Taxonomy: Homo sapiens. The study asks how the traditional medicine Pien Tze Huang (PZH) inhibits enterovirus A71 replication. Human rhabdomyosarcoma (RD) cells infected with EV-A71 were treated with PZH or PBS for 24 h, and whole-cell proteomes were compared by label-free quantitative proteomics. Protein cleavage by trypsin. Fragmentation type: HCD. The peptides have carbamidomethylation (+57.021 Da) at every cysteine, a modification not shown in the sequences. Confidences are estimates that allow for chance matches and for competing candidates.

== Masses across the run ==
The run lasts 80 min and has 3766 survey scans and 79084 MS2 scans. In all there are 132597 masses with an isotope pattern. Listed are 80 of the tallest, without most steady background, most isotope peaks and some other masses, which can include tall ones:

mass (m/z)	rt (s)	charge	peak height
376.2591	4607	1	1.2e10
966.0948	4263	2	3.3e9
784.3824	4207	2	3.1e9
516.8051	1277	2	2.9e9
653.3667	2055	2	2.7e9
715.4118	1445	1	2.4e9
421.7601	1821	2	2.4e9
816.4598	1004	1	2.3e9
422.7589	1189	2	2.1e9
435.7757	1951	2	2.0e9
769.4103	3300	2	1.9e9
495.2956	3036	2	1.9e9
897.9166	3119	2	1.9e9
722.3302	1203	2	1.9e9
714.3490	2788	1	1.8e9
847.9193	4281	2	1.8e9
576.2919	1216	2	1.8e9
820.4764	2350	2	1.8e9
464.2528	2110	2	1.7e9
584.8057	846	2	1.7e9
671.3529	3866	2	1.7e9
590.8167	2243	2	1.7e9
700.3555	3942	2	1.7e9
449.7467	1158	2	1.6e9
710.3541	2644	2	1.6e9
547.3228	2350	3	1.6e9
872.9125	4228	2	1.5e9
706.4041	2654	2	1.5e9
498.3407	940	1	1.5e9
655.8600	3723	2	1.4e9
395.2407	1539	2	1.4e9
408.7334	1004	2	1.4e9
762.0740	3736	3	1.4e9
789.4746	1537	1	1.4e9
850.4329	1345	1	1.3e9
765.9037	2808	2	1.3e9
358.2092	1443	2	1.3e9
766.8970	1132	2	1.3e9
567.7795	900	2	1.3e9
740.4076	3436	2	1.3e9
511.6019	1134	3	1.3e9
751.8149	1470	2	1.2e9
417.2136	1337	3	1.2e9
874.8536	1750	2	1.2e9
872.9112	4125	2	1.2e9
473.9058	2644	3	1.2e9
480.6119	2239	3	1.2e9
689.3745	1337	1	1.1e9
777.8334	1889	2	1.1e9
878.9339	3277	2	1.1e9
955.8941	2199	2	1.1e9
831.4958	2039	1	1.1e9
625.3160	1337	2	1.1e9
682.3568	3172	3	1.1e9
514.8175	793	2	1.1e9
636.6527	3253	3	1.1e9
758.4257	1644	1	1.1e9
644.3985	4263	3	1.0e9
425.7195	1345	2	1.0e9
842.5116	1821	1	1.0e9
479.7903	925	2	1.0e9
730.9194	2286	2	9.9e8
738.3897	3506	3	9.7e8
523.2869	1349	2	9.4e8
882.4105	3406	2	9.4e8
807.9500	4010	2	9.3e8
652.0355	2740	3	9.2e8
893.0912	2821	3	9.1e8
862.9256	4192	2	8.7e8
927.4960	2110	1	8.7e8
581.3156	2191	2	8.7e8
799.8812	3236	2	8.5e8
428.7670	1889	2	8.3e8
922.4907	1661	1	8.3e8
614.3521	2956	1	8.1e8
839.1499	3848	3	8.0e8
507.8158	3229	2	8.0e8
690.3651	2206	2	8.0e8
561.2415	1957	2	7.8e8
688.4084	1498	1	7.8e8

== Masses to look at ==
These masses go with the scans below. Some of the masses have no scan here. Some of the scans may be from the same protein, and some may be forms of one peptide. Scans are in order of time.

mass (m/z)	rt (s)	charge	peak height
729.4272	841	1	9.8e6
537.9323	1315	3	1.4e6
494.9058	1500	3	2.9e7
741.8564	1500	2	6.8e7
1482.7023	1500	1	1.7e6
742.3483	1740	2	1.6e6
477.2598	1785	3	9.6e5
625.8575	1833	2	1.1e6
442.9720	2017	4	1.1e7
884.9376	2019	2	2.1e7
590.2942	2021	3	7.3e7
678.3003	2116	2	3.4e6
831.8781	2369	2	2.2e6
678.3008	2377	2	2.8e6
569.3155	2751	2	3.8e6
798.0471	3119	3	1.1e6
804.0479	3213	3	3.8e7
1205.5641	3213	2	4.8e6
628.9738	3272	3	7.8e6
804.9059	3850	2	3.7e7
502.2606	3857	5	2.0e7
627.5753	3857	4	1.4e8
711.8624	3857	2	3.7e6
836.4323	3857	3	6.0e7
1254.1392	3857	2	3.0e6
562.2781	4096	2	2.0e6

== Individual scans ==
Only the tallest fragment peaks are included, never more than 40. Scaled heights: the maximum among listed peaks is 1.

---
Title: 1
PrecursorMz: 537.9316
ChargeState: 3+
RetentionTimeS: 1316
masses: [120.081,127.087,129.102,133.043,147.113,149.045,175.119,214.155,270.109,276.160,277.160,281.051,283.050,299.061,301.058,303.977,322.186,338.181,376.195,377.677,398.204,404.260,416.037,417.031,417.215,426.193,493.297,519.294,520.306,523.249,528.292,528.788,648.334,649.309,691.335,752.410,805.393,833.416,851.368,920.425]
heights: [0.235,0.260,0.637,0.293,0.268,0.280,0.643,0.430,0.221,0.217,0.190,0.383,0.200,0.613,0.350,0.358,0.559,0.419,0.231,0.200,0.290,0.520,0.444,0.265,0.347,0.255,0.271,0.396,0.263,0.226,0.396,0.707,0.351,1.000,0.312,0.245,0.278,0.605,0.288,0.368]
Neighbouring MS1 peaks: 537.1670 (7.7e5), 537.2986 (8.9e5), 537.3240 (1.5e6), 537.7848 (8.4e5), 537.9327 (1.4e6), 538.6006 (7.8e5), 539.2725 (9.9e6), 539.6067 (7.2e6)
Suggested sequence: KNYELLCGDN(deam)TRK
ID confidence: firm
Protein: Serotransferrin (TF, Q29443, Bos taurus), a common contaminant
Ion assignments: 129.102 (y1-H2O); 133.043 (C(cam) immonium); 147.113 (y1); 404.260 (y3); 519.294 (y4); 648.334 (b5); 691.335 (y6); 851.368 (y7)

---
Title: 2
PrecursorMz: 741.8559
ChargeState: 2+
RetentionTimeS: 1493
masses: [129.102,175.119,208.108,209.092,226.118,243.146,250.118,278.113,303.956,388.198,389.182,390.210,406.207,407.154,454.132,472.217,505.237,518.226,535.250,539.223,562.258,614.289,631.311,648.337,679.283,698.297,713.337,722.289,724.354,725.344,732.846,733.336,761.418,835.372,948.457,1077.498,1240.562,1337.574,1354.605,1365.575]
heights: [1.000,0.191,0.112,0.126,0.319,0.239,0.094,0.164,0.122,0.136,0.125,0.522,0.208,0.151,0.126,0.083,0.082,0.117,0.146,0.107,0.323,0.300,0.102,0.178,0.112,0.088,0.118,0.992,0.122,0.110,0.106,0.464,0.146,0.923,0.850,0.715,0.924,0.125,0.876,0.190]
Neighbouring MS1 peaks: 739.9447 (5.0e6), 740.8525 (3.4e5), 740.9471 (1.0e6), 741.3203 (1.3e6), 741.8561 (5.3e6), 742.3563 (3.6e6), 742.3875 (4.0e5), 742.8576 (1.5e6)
Relative to scan 1, the neutral mass is about 129.08 Da lighter. The peaks in common include scan 1's b5. Shifted by that mass: that scan's y4 to 390.210 (y3 here), y6 to 562.258 (y5 here), y7 to 722.289 (y6 here).
Suggested sequence: KNYELLCGDNTR
ID confidence: firm
Protein: Serotransferrin (TF, Q29443, Bos taurus), a common contaminant
Ion assignments: 175.119 (y1); 226.118 (b2-NH3); 243.146 (b2); 250.118 (internal NY-CO); 278.113 (internal NY); 388.198 (b3-H2O); 389.182 (b3-NH3); 390.210 (y3); 406.207 (b3); 407.154 (internal NYE); 505.237 (y4); 518.226 (b4-NH3); 535.250 (b4); 562.258 (y5); 631.311 (b5-NH3); 648.337 (b5); 722.289 (y6); 732.846 (p-H2O++); 733.336 (p-NH3++); 761.418 (b6); 835.372 (y7); 948.457 (y8); 1077.498 (y9); 1240.562 (y10); 1337.574 (y11-NH3); 1354.605 (y11)

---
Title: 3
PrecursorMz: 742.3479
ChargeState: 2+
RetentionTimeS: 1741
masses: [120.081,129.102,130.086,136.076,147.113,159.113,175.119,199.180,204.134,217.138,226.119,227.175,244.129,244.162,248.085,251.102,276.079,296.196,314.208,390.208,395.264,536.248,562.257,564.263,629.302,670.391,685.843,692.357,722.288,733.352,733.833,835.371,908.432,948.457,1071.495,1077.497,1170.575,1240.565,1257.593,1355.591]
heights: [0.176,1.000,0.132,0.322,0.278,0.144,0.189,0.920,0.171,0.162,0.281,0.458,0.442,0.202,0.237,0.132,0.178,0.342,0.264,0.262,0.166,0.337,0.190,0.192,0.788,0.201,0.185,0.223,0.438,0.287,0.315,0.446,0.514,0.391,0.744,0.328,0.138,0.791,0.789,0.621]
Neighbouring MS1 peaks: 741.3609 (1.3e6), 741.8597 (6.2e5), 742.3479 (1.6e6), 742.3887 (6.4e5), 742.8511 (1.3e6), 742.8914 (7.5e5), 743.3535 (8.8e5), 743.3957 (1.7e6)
Compared with scan 2, this peptide measures about 0.98 Da heavier. Recurring here: scan 2's y1, y3, y5, y6, y7, y8, y9 and y10. Moved by the same mass: that scan's b2 to 244.129, y11 to 1355.591.
Suggested sequence: KN(deam)YELLCGDNTR
ID confidence: firm
Protein: Serotransferrin (TF, Q29443, Bos taurus), a common contaminant
Ion assignments: 136.076 (Y immonium); 175.119 (y1); 226.119 (b2-H2O); 244.129 (b2); 390.208 (y3); 562.257 (y5); 722.288 (y6); 733.833 (p-NH3++); 835.371 (y7); 948.457 (y8); 1077.497 (y9); 1240.565 (y10); 1355.591 (y11)

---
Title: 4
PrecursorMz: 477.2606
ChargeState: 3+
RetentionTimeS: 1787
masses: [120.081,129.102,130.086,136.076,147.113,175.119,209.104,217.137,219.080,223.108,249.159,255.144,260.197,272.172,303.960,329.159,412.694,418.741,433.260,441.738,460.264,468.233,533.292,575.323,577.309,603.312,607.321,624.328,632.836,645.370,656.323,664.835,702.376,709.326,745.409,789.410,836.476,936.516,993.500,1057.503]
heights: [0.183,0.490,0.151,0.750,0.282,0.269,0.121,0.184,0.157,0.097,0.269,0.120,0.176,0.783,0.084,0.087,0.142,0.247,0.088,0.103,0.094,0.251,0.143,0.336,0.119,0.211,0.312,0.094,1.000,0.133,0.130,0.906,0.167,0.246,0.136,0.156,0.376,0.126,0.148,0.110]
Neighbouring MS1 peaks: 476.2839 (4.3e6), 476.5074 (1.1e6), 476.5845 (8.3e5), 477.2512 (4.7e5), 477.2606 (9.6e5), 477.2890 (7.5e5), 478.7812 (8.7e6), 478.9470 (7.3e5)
Suggested sequence: YLAM(ox)VPSHAVVAR
ID confidence: speculative
Protein: Serotransferrin (TF, Q29443, Bos taurus), a common contaminant, if the peptide is right
Ion assignments: 136.076 (Y immonium); 175.119 (y1); 249.159 (a2); 418.741 (y8++); 577.309 (y11++); 836.476 (y8)

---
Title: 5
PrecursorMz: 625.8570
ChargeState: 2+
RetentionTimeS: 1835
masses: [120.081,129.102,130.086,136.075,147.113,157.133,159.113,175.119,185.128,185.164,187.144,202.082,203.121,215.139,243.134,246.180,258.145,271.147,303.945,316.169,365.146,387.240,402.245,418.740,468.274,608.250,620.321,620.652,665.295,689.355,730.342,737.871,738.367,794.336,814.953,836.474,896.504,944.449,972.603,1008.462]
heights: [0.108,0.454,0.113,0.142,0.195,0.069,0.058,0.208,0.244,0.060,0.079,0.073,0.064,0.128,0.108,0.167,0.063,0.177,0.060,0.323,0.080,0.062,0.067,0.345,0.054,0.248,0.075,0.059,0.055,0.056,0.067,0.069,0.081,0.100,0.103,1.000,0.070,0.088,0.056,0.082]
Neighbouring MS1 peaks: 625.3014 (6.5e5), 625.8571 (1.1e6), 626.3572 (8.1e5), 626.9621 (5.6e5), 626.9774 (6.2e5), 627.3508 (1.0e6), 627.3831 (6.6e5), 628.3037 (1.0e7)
Suggested sequence: LAMVPSHAVVAR
ID confidence: fair
Protein: Serotransferrin (TF, Q29443, Bos taurus), a common contaminant, if the peptide is right
Ion assignments: 157.133 (a2); 175.119 (y1); 185.128 (b2); 316.169 (b3); 418.740 (y8++); 468.274 (y9++); 836.474 (y8)

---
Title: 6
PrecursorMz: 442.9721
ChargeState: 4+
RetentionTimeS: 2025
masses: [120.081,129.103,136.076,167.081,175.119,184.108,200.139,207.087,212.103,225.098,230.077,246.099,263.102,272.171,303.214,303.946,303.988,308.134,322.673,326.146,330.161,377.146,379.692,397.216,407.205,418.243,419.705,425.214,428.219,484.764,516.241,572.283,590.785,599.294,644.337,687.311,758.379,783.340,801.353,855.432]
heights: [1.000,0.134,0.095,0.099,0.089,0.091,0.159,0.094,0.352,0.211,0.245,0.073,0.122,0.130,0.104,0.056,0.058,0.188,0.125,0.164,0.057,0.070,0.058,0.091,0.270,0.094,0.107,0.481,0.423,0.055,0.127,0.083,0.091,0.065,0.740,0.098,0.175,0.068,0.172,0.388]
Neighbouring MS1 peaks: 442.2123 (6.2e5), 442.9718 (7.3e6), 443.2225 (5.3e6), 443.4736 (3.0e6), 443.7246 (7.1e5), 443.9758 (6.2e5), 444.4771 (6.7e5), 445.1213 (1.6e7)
Suggested sequence: HSTVFDNLPNPEDRK
ID confidence: firm
Protein: Serotransferrin (TF, Q29443, Bos taurus), a common contaminant
Ion assignments: 120.081 (F immonium); 129.103 (y1-H2O); 184.108 (internal PN-CO); 207.087 (b2-H2O); 212.103 (internal PN); 225.098 (b2); 230.077 (internal DN); 263.102 (internal FD); 303.214 (y2); 308.134 (b3-H2O); 322.673 (y5++); 326.146 (b3); 377.146 (internal FDN); 379.692 (y6++); 407.205 (b4-H2O); 418.243 (y3); 419.705 (y7-NH3++); 425.214 (b4); 428.219 (y7++); 484.764 (y8++); 572.283 (b5); 590.785 (y10-NH3++); 599.294 (y10++); 644.337 (y5); 687.311 (b6); 758.379 (y6); 783.340 (b7-H2O); 801.353 (b7); 855.432 (y7)

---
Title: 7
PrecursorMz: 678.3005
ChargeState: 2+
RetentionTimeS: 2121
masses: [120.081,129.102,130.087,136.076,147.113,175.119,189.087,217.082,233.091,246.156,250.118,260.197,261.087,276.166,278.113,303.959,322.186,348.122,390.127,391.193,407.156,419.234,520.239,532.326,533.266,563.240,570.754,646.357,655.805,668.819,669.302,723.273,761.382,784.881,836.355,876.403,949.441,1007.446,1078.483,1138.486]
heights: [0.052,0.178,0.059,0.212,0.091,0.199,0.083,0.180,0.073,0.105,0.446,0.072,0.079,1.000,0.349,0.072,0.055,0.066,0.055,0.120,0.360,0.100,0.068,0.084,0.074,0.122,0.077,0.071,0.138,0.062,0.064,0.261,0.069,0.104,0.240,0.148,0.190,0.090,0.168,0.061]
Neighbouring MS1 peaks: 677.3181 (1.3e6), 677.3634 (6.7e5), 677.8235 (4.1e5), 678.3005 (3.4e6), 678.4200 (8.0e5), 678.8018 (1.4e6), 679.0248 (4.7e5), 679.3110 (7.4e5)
Suggested sequence: NYELLCGDN(deam)TR
ID confidence: firm
Protein: Serotransferrin (TF, Q29443, Bos taurus), a common contaminant
Ion assignments: 136.076 (Y immonium); 175.119 (y1); 189.087 (internal N(deam)T-CO); 217.082 (internal N(deam)T); 250.118 (a2); 261.087 (b2-NH3); 276.166 (y2); 278.113 (b2); 390.127 (b3-NH3); 391.193 (y3); 407.156 (b3); 520.239 (b4); 563.240 (y5); 723.273 (y6); 836.355 (y7); 949.441 (y8); 1078.483 (y9)

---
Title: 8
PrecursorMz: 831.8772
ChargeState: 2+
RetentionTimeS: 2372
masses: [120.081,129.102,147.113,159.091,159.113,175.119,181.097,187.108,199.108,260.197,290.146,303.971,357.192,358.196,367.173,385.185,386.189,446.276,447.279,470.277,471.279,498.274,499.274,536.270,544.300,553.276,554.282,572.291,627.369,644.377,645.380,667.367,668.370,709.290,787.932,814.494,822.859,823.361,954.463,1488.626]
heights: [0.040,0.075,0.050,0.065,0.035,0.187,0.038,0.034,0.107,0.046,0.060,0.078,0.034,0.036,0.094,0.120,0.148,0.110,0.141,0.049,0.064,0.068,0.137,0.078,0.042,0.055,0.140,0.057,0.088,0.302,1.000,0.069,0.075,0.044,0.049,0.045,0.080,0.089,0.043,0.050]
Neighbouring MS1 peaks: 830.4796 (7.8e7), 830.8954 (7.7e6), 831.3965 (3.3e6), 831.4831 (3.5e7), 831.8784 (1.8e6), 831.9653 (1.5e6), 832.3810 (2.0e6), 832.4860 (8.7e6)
Suggested sequence: HSTVFDNLPNPEDR with a sodium ion in place of a proton (+21.982 Da); the site is not settled
ID confidence: tentative
Protein: Serotransferrin (TF, Q29443, Bos taurus), a common contaminant, if the peptide is right
Ion assignments: 120.081 (F immonium); 175.119 (y1); 290.146 (y2); 709.290 (b6); 823.361 (p-NH3++); 954.463 (y8); 1488.626 (b13)

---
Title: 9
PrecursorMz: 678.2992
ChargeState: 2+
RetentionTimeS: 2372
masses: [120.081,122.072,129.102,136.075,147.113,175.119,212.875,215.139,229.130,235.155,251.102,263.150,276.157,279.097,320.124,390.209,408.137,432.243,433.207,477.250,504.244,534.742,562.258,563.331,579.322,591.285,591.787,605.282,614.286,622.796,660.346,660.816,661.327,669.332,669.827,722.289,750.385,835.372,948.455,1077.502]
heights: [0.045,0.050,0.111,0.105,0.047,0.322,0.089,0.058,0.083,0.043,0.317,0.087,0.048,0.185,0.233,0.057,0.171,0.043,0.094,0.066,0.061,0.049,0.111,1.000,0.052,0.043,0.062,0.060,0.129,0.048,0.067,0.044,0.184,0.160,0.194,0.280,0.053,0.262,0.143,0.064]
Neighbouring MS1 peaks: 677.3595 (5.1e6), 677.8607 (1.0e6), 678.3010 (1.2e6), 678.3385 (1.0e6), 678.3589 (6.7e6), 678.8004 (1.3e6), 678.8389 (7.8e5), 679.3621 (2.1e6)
Compared with scan 3, this peptide measures about 128.10 Da lighter. Recurring here: scan 3's y1, y3, y5, y6, y7, y8 and y9.
Suggested sequence: N(deam)YELLCGDNTR
ID confidence: firm
Protein: Serotransferrin (TF, Q29443, Bos taurus), a common contaminant
Ion assignments: 136.075 (Y immonium); 175.119 (y1); 251.102 (a2); 279.097 (b2); 390.209 (y3); 408.137 (b3); 562.258 (y5); 722.289 (y6); 835.372 (y7); 948.455 (y8); 1077.502 (y9)

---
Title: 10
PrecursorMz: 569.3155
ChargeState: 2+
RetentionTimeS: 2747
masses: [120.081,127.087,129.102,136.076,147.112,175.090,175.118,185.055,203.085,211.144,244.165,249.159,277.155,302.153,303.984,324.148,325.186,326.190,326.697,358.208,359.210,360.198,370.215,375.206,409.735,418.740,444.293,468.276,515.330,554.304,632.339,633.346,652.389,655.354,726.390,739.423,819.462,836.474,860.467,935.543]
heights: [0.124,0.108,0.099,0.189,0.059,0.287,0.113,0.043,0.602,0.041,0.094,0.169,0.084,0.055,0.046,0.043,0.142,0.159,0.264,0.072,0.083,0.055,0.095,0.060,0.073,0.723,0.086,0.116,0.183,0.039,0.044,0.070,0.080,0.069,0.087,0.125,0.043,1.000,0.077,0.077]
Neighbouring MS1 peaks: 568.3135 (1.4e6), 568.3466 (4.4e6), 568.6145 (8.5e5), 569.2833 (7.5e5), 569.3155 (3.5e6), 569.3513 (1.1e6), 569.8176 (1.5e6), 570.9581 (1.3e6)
Suggested sequence: AMVPSHAVVAR
ID confidence: firm
Protein: Serotransferrin (TF, Q29443, Bos taurus), a common contaminant
Ion assignments: 175.090 (a2); 175.118 (y1); 203.085 (b2); 302.153 (b3); 326.697 (y6++); 370.215 (y7++); 409.735 (y8-H2O++); 418.740 (y8++); 444.293 (y4); 468.276 (y9++); 515.330 (y5); 652.389 (y6); 739.423 (y7); 836.474 (y8); 935.543 (y9)

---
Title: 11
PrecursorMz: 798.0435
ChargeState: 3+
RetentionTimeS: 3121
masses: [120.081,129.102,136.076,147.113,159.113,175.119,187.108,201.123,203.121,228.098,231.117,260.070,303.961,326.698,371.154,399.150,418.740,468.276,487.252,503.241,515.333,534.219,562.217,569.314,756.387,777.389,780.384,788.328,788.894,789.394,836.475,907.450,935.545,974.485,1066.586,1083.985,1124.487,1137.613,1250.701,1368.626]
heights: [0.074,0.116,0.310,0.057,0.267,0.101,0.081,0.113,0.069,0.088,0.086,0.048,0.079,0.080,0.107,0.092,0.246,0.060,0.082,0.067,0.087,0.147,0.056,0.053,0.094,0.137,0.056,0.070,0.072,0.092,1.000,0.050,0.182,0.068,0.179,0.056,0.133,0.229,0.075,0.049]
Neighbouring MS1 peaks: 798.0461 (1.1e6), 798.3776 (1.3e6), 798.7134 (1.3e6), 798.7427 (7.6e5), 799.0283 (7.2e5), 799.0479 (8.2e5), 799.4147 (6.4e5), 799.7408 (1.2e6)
Suggested sequence: SVDD(-h2o)YQECYLAMVPSHAVVAR
ID confidence: speculative
Other contenders: SVD(-h2o)DYQECYLAMVPSHAVVAR (speculative); SVDDYQE(-h2o)CYLAMVPSHAVVAR (speculative)
Protein: Serotransferrin (TF, Q29443, Bos taurus), a common contaminant
Ion assignments for the leading candidate: 136.076 (Y immonium); 159.113 (a2); 175.119 (y1); 187.108 (b2); 203.121 (internal MV-CO); 231.117 (internal MV); 326.698 (y6++); 371.154 (a4); 399.150 (b4); 418.740 (y8++); 468.276 (y9++); 515.333 (y5); 534.219 (a5); 562.217 (b5); 569.314 (y11++); 836.475 (y8); 907.450 (y16-NH3++); 935.545 (y9); 1066.586 (y10); 1137.613 (y11); 1250.701 (y12)

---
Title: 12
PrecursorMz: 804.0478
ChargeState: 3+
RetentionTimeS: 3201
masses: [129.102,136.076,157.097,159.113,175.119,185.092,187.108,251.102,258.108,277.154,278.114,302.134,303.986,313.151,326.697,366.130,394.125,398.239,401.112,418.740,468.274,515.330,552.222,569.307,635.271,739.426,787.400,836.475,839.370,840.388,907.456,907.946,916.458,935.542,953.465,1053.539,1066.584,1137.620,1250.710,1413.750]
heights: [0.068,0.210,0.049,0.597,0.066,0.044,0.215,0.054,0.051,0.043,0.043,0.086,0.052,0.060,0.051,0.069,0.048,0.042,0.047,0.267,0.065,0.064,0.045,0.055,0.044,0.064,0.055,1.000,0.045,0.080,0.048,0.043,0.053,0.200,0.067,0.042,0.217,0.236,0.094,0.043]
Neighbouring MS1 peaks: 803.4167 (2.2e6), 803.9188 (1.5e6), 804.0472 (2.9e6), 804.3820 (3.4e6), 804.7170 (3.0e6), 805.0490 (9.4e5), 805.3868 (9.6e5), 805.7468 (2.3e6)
Compared with scan 10, this peptide measures about 1272.51 Da heavier. Shared peaks include that scan's y1, y5, y6++, y7, y8, y8++, y9 and y9++.
Suggested sequence: SVDDYQECYLAMVPSHAVVAR
ID confidence: firm
Protein: Serotransferrin (TF, Q29443, Bos taurus), a common contaminant
Ion assignments: 136.076 (Y immonium); 157.097 (internal PS-CO); 159.113 (a2); 175.119 (y1); 185.092 (internal PS); 187.108 (b2); 258.108 (internal QE); 277.154 (internal YL); 302.134 (b3); 326.697 (y6++); 394.125 (internal DDY); 418.740 (y8++); 468.274 (y9++); 515.330 (y5); 569.307 (y11++); 739.426 (y7); 787.400 (y14++); 836.475 (y8); 935.542 (y9); 1066.584 (y10); 1137.620 (y11); 1250.710 (y12); 1413.750 (y13)

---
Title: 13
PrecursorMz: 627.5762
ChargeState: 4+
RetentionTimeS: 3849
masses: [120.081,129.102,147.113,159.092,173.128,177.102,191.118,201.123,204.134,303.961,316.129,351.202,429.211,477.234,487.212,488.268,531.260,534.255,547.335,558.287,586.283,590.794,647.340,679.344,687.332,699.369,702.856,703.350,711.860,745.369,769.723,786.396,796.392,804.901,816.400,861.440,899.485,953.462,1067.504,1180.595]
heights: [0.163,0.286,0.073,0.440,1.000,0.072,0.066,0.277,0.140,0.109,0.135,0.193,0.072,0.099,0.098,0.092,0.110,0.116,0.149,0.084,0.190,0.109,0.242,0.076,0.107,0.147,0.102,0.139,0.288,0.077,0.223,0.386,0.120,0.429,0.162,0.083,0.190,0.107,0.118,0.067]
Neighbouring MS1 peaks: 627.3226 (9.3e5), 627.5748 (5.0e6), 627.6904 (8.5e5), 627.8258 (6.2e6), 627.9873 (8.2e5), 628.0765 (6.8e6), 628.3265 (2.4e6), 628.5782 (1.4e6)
Suggested sequence: TVGGKEDVIWELLNHAQEHFGK
ID confidence: firm
Protein: Serotransferrin (TF, Q29443, Bos taurus), a common contaminant
Ion assignments: 120.081 (F immonium); 129.102 (y1-H2O); 147.113 (y1); 159.092 (W immonium); 173.128 (a2); 201.123 (b2); 204.134 (y2); 316.129 (internal WE); 351.202 (y3); 429.211 (internal IWE); 477.234 (y8++); 488.268 (y4); 534.255 (y9++); 590.794 (y10++); 647.340 (y11++); 687.332 (b7); 702.856 (y12-H2O++); 703.350 (y12-NH3++); 711.860 (y12++); 745.369 (y6); 769.723 (y20+++); 786.396 (b8); 796.392 (y13-NH3++); 804.901 (y13++); 816.400 (y7); 861.440 (y14++); 899.485 (b9); 953.462 (y8); 1067.504 (y9); 1180.595 (y10)

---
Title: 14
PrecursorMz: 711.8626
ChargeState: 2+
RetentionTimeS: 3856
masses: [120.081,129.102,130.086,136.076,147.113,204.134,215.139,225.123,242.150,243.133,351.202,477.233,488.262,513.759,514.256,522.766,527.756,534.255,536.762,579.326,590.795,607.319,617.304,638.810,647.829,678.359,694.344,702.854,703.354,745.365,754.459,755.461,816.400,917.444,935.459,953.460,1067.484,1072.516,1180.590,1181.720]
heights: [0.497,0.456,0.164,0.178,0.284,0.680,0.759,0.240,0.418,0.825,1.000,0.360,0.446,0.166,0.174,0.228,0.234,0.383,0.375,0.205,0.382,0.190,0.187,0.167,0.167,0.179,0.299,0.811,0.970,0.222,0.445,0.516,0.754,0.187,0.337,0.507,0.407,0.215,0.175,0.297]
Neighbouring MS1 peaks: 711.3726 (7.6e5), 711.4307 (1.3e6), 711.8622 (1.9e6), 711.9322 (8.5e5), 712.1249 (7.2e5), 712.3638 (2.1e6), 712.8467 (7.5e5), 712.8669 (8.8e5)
Compared with scan 13, this peptide measures about 1084.57 Da lighter. The two peak together, so the shorter may have broken off the longer in the ion source. Shared peaks include that scan's y4, y6, y7, y8, y8++, y9++, y10 and y10++.
Suggested sequence: ELLNHAQEHFGK
ID confidence: firm
Protein: Serotransferrin (TF, Q29443, Bos taurus), a common contaminant
Ion assignments: 120.081 (F immonium); 129.102 (y1-H2O); 130.086 (y1-NH3); 147.113 (y1); 204.134 (y2); 215.139 (a2); 225.123 (b2-H2O); 243.133 (b2); 351.202 (y3); 477.233 (y8++); 488.262 (y4); 527.756 (b9-H2O++); 534.255 (y9++); 536.762 (b9++); 579.326 (a5); 590.795 (y10++); 607.319 (b5); 617.304 (y5); 638.810 (b11++); 678.359 (b6); 702.854 (p-H2O++); 703.354 (p-H2O++ isotope); 745.365 (y6); 816.400 (y7); 917.444 (b8-H2O); 935.459 (b8); 953.460 (y8); 1072.516 (b9); 1180.590 (y10)

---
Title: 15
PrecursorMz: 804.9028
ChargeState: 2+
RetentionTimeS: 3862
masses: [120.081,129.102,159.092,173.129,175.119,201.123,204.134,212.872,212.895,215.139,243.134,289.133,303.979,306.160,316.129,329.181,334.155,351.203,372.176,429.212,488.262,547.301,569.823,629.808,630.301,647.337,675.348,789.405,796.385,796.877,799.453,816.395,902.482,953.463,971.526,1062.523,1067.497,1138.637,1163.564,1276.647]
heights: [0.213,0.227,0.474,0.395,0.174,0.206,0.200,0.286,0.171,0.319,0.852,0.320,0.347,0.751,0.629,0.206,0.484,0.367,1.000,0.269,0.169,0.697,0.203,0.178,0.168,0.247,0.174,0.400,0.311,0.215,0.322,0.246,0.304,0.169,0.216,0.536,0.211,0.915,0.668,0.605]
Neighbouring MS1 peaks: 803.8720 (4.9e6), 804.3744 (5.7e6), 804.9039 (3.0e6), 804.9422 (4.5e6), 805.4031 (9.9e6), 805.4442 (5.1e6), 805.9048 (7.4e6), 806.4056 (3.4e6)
Against scan 14, this peptide measures about 186.08 Da heavier. Shared peaks include that scan's y2, y3, y4, y7 and y8. Moved by the same mass, divided by the ion's charge: that scan's b2 to 429.212 (b3 here), b9++ to 629.808 (b10++ here).
Suggested sequence: WELLNHAQEHFGK
ID confidence: firm
Protein: Serotransferrin (TF, Q29443, Bos taurus), a common contaminant
Ion assignments: 120.081 (F immonium); 129.102 (y1-H2O); 159.092 (W immonium); 204.134 (y2); 316.129 (b2); 351.203 (y3); 429.212 (b3); 488.262 (y4); 629.808 (b10++); 647.337 (y11++); 796.385 (p-NH3++); 816.395 (y7); 953.463 (y8); 1067.497 (y9); 1163.564 (y10-NH3); 1276.647 (y11-NH3)

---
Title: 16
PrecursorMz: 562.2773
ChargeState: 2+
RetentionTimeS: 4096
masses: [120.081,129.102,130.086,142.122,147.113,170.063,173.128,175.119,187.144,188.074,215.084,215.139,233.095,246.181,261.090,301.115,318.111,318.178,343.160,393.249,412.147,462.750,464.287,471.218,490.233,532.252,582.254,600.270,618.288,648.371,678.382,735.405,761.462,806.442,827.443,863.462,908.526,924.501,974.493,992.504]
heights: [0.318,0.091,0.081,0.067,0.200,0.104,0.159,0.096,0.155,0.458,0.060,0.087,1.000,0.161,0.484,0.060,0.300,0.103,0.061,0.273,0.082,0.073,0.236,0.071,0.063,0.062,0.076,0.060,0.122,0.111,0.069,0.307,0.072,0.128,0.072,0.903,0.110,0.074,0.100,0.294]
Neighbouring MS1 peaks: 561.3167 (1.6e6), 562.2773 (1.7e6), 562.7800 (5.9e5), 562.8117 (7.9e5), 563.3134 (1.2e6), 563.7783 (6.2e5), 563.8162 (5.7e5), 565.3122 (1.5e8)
Suggested sequence: MEGAGDVAFVK
ID confidence: firm
Protein: Serotransferrin (TF, Q29443, Bos taurus), a common contaminant
Ion assignments: 120.081 (F immonium); 129.102 (y1-H2O); 130.086 (y1-NH3); 147.113 (y1); 233.095 (a2); 246.181 (y2); 261.090 (b2); 301.115 (internal GAGD); 318.111 (b3); 318.178 (internal VAF); 343.160 (internal AGDV); 393.249 (y3); 464.287 (y4); 678.382 (y6); 735.405 (y7); 806.442 (y8); 863.462 (y9); 974.493 (y10-H2O); 992.504 (y10)

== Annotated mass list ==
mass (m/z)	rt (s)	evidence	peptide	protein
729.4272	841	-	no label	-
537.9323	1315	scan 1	KNYELLCGDN(deam)TRK	TF of Bos taurus, a contaminant
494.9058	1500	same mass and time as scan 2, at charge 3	KNYELLCGDNTR	TF of Bos taurus, a contaminant
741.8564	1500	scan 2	KNYELLCGDNTR	TF of Bos taurus, a contaminant
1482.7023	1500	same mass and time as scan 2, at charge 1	KNYELLCGDNTR	TF of Bos taurus, a contaminant
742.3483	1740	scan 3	KN(deam)YELLCGDNTR	TF of Bos taurus, a contaminant
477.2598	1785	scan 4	YLAM(ox)VPSHAVVAR (only a guess)	TF of Bos taurus, a contaminant, if the peptide is right
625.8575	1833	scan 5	LAMVPSHAVVAR (uncertain)	TF of Bos taurus, a contaminant, if the peptide is right
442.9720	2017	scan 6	HSTVFDNLPNPEDRK	TF of Bos taurus, a contaminant
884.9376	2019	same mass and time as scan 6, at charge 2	HSTVFDNLPNPEDRK	TF of Bos taurus, a contaminant
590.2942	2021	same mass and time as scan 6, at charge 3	HSTVFDNLPNPEDRK	TF of Bos taurus, a contaminant
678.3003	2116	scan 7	NYELLCGDN(deam)TR	TF of Bos taurus, a contaminant
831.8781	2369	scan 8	HSTVFDNLPNPEDR + a sodium ion in place of a proton (+21.982 Da) (site open) (only a guess)	TF of Bos taurus, a contaminant, if the peptide is right
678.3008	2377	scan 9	N(deam)YELLCGDNTR	TF of Bos taurus, a contaminant
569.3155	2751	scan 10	AMVPSHAVVAR	TF of Bos taurus, a contaminant
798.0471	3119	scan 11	SVDD(-h2o)YQECYLAMVPSHAVVAR (site uncertain)	TF of Bos taurus, a contaminant
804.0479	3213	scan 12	SVDDYQECYLAMVPSHAVVAR	TF of Bos taurus, a contaminant
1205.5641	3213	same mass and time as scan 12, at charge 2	SVDDYQECYLAMVPSHAVVAR	TF of Bos taurus, a contaminant
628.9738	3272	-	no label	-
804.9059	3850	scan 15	WELLNHAQEHFGK	TF of Bos taurus, a contaminant
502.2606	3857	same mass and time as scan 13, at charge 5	TVGGKEDVIWELLNHAQEHFGK	TF of Bos taurus, a contaminant
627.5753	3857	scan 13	TVGGKEDVIWELLNHAQEHFGK	TF of Bos taurus, a contaminant
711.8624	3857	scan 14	ELLNHAQEHFGK	TF of Bos taurus, a contaminant
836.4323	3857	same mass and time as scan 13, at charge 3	TVGGKEDVIWELLNHAQEHFGK	TF of Bos taurus, a contaminant
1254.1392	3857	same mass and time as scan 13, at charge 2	TVGGKEDVIWELLNHAQEHFGK	TF of Bos taurus, a contaminant
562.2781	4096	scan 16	MEGAGDVAFVK	TF of Bos taurus, a contaminant

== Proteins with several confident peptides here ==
- Scans 1, 2, 3, 6, 7, 9, 10, 11, 12, 13, 14, 15 and 16: 10 peptides of Serotransferrin (TF, Q29443, Bos taurus), a common contaminant. These scans cover residues 219-299 of its 704 residues. Scans 4, 5 and 8 may belong here too.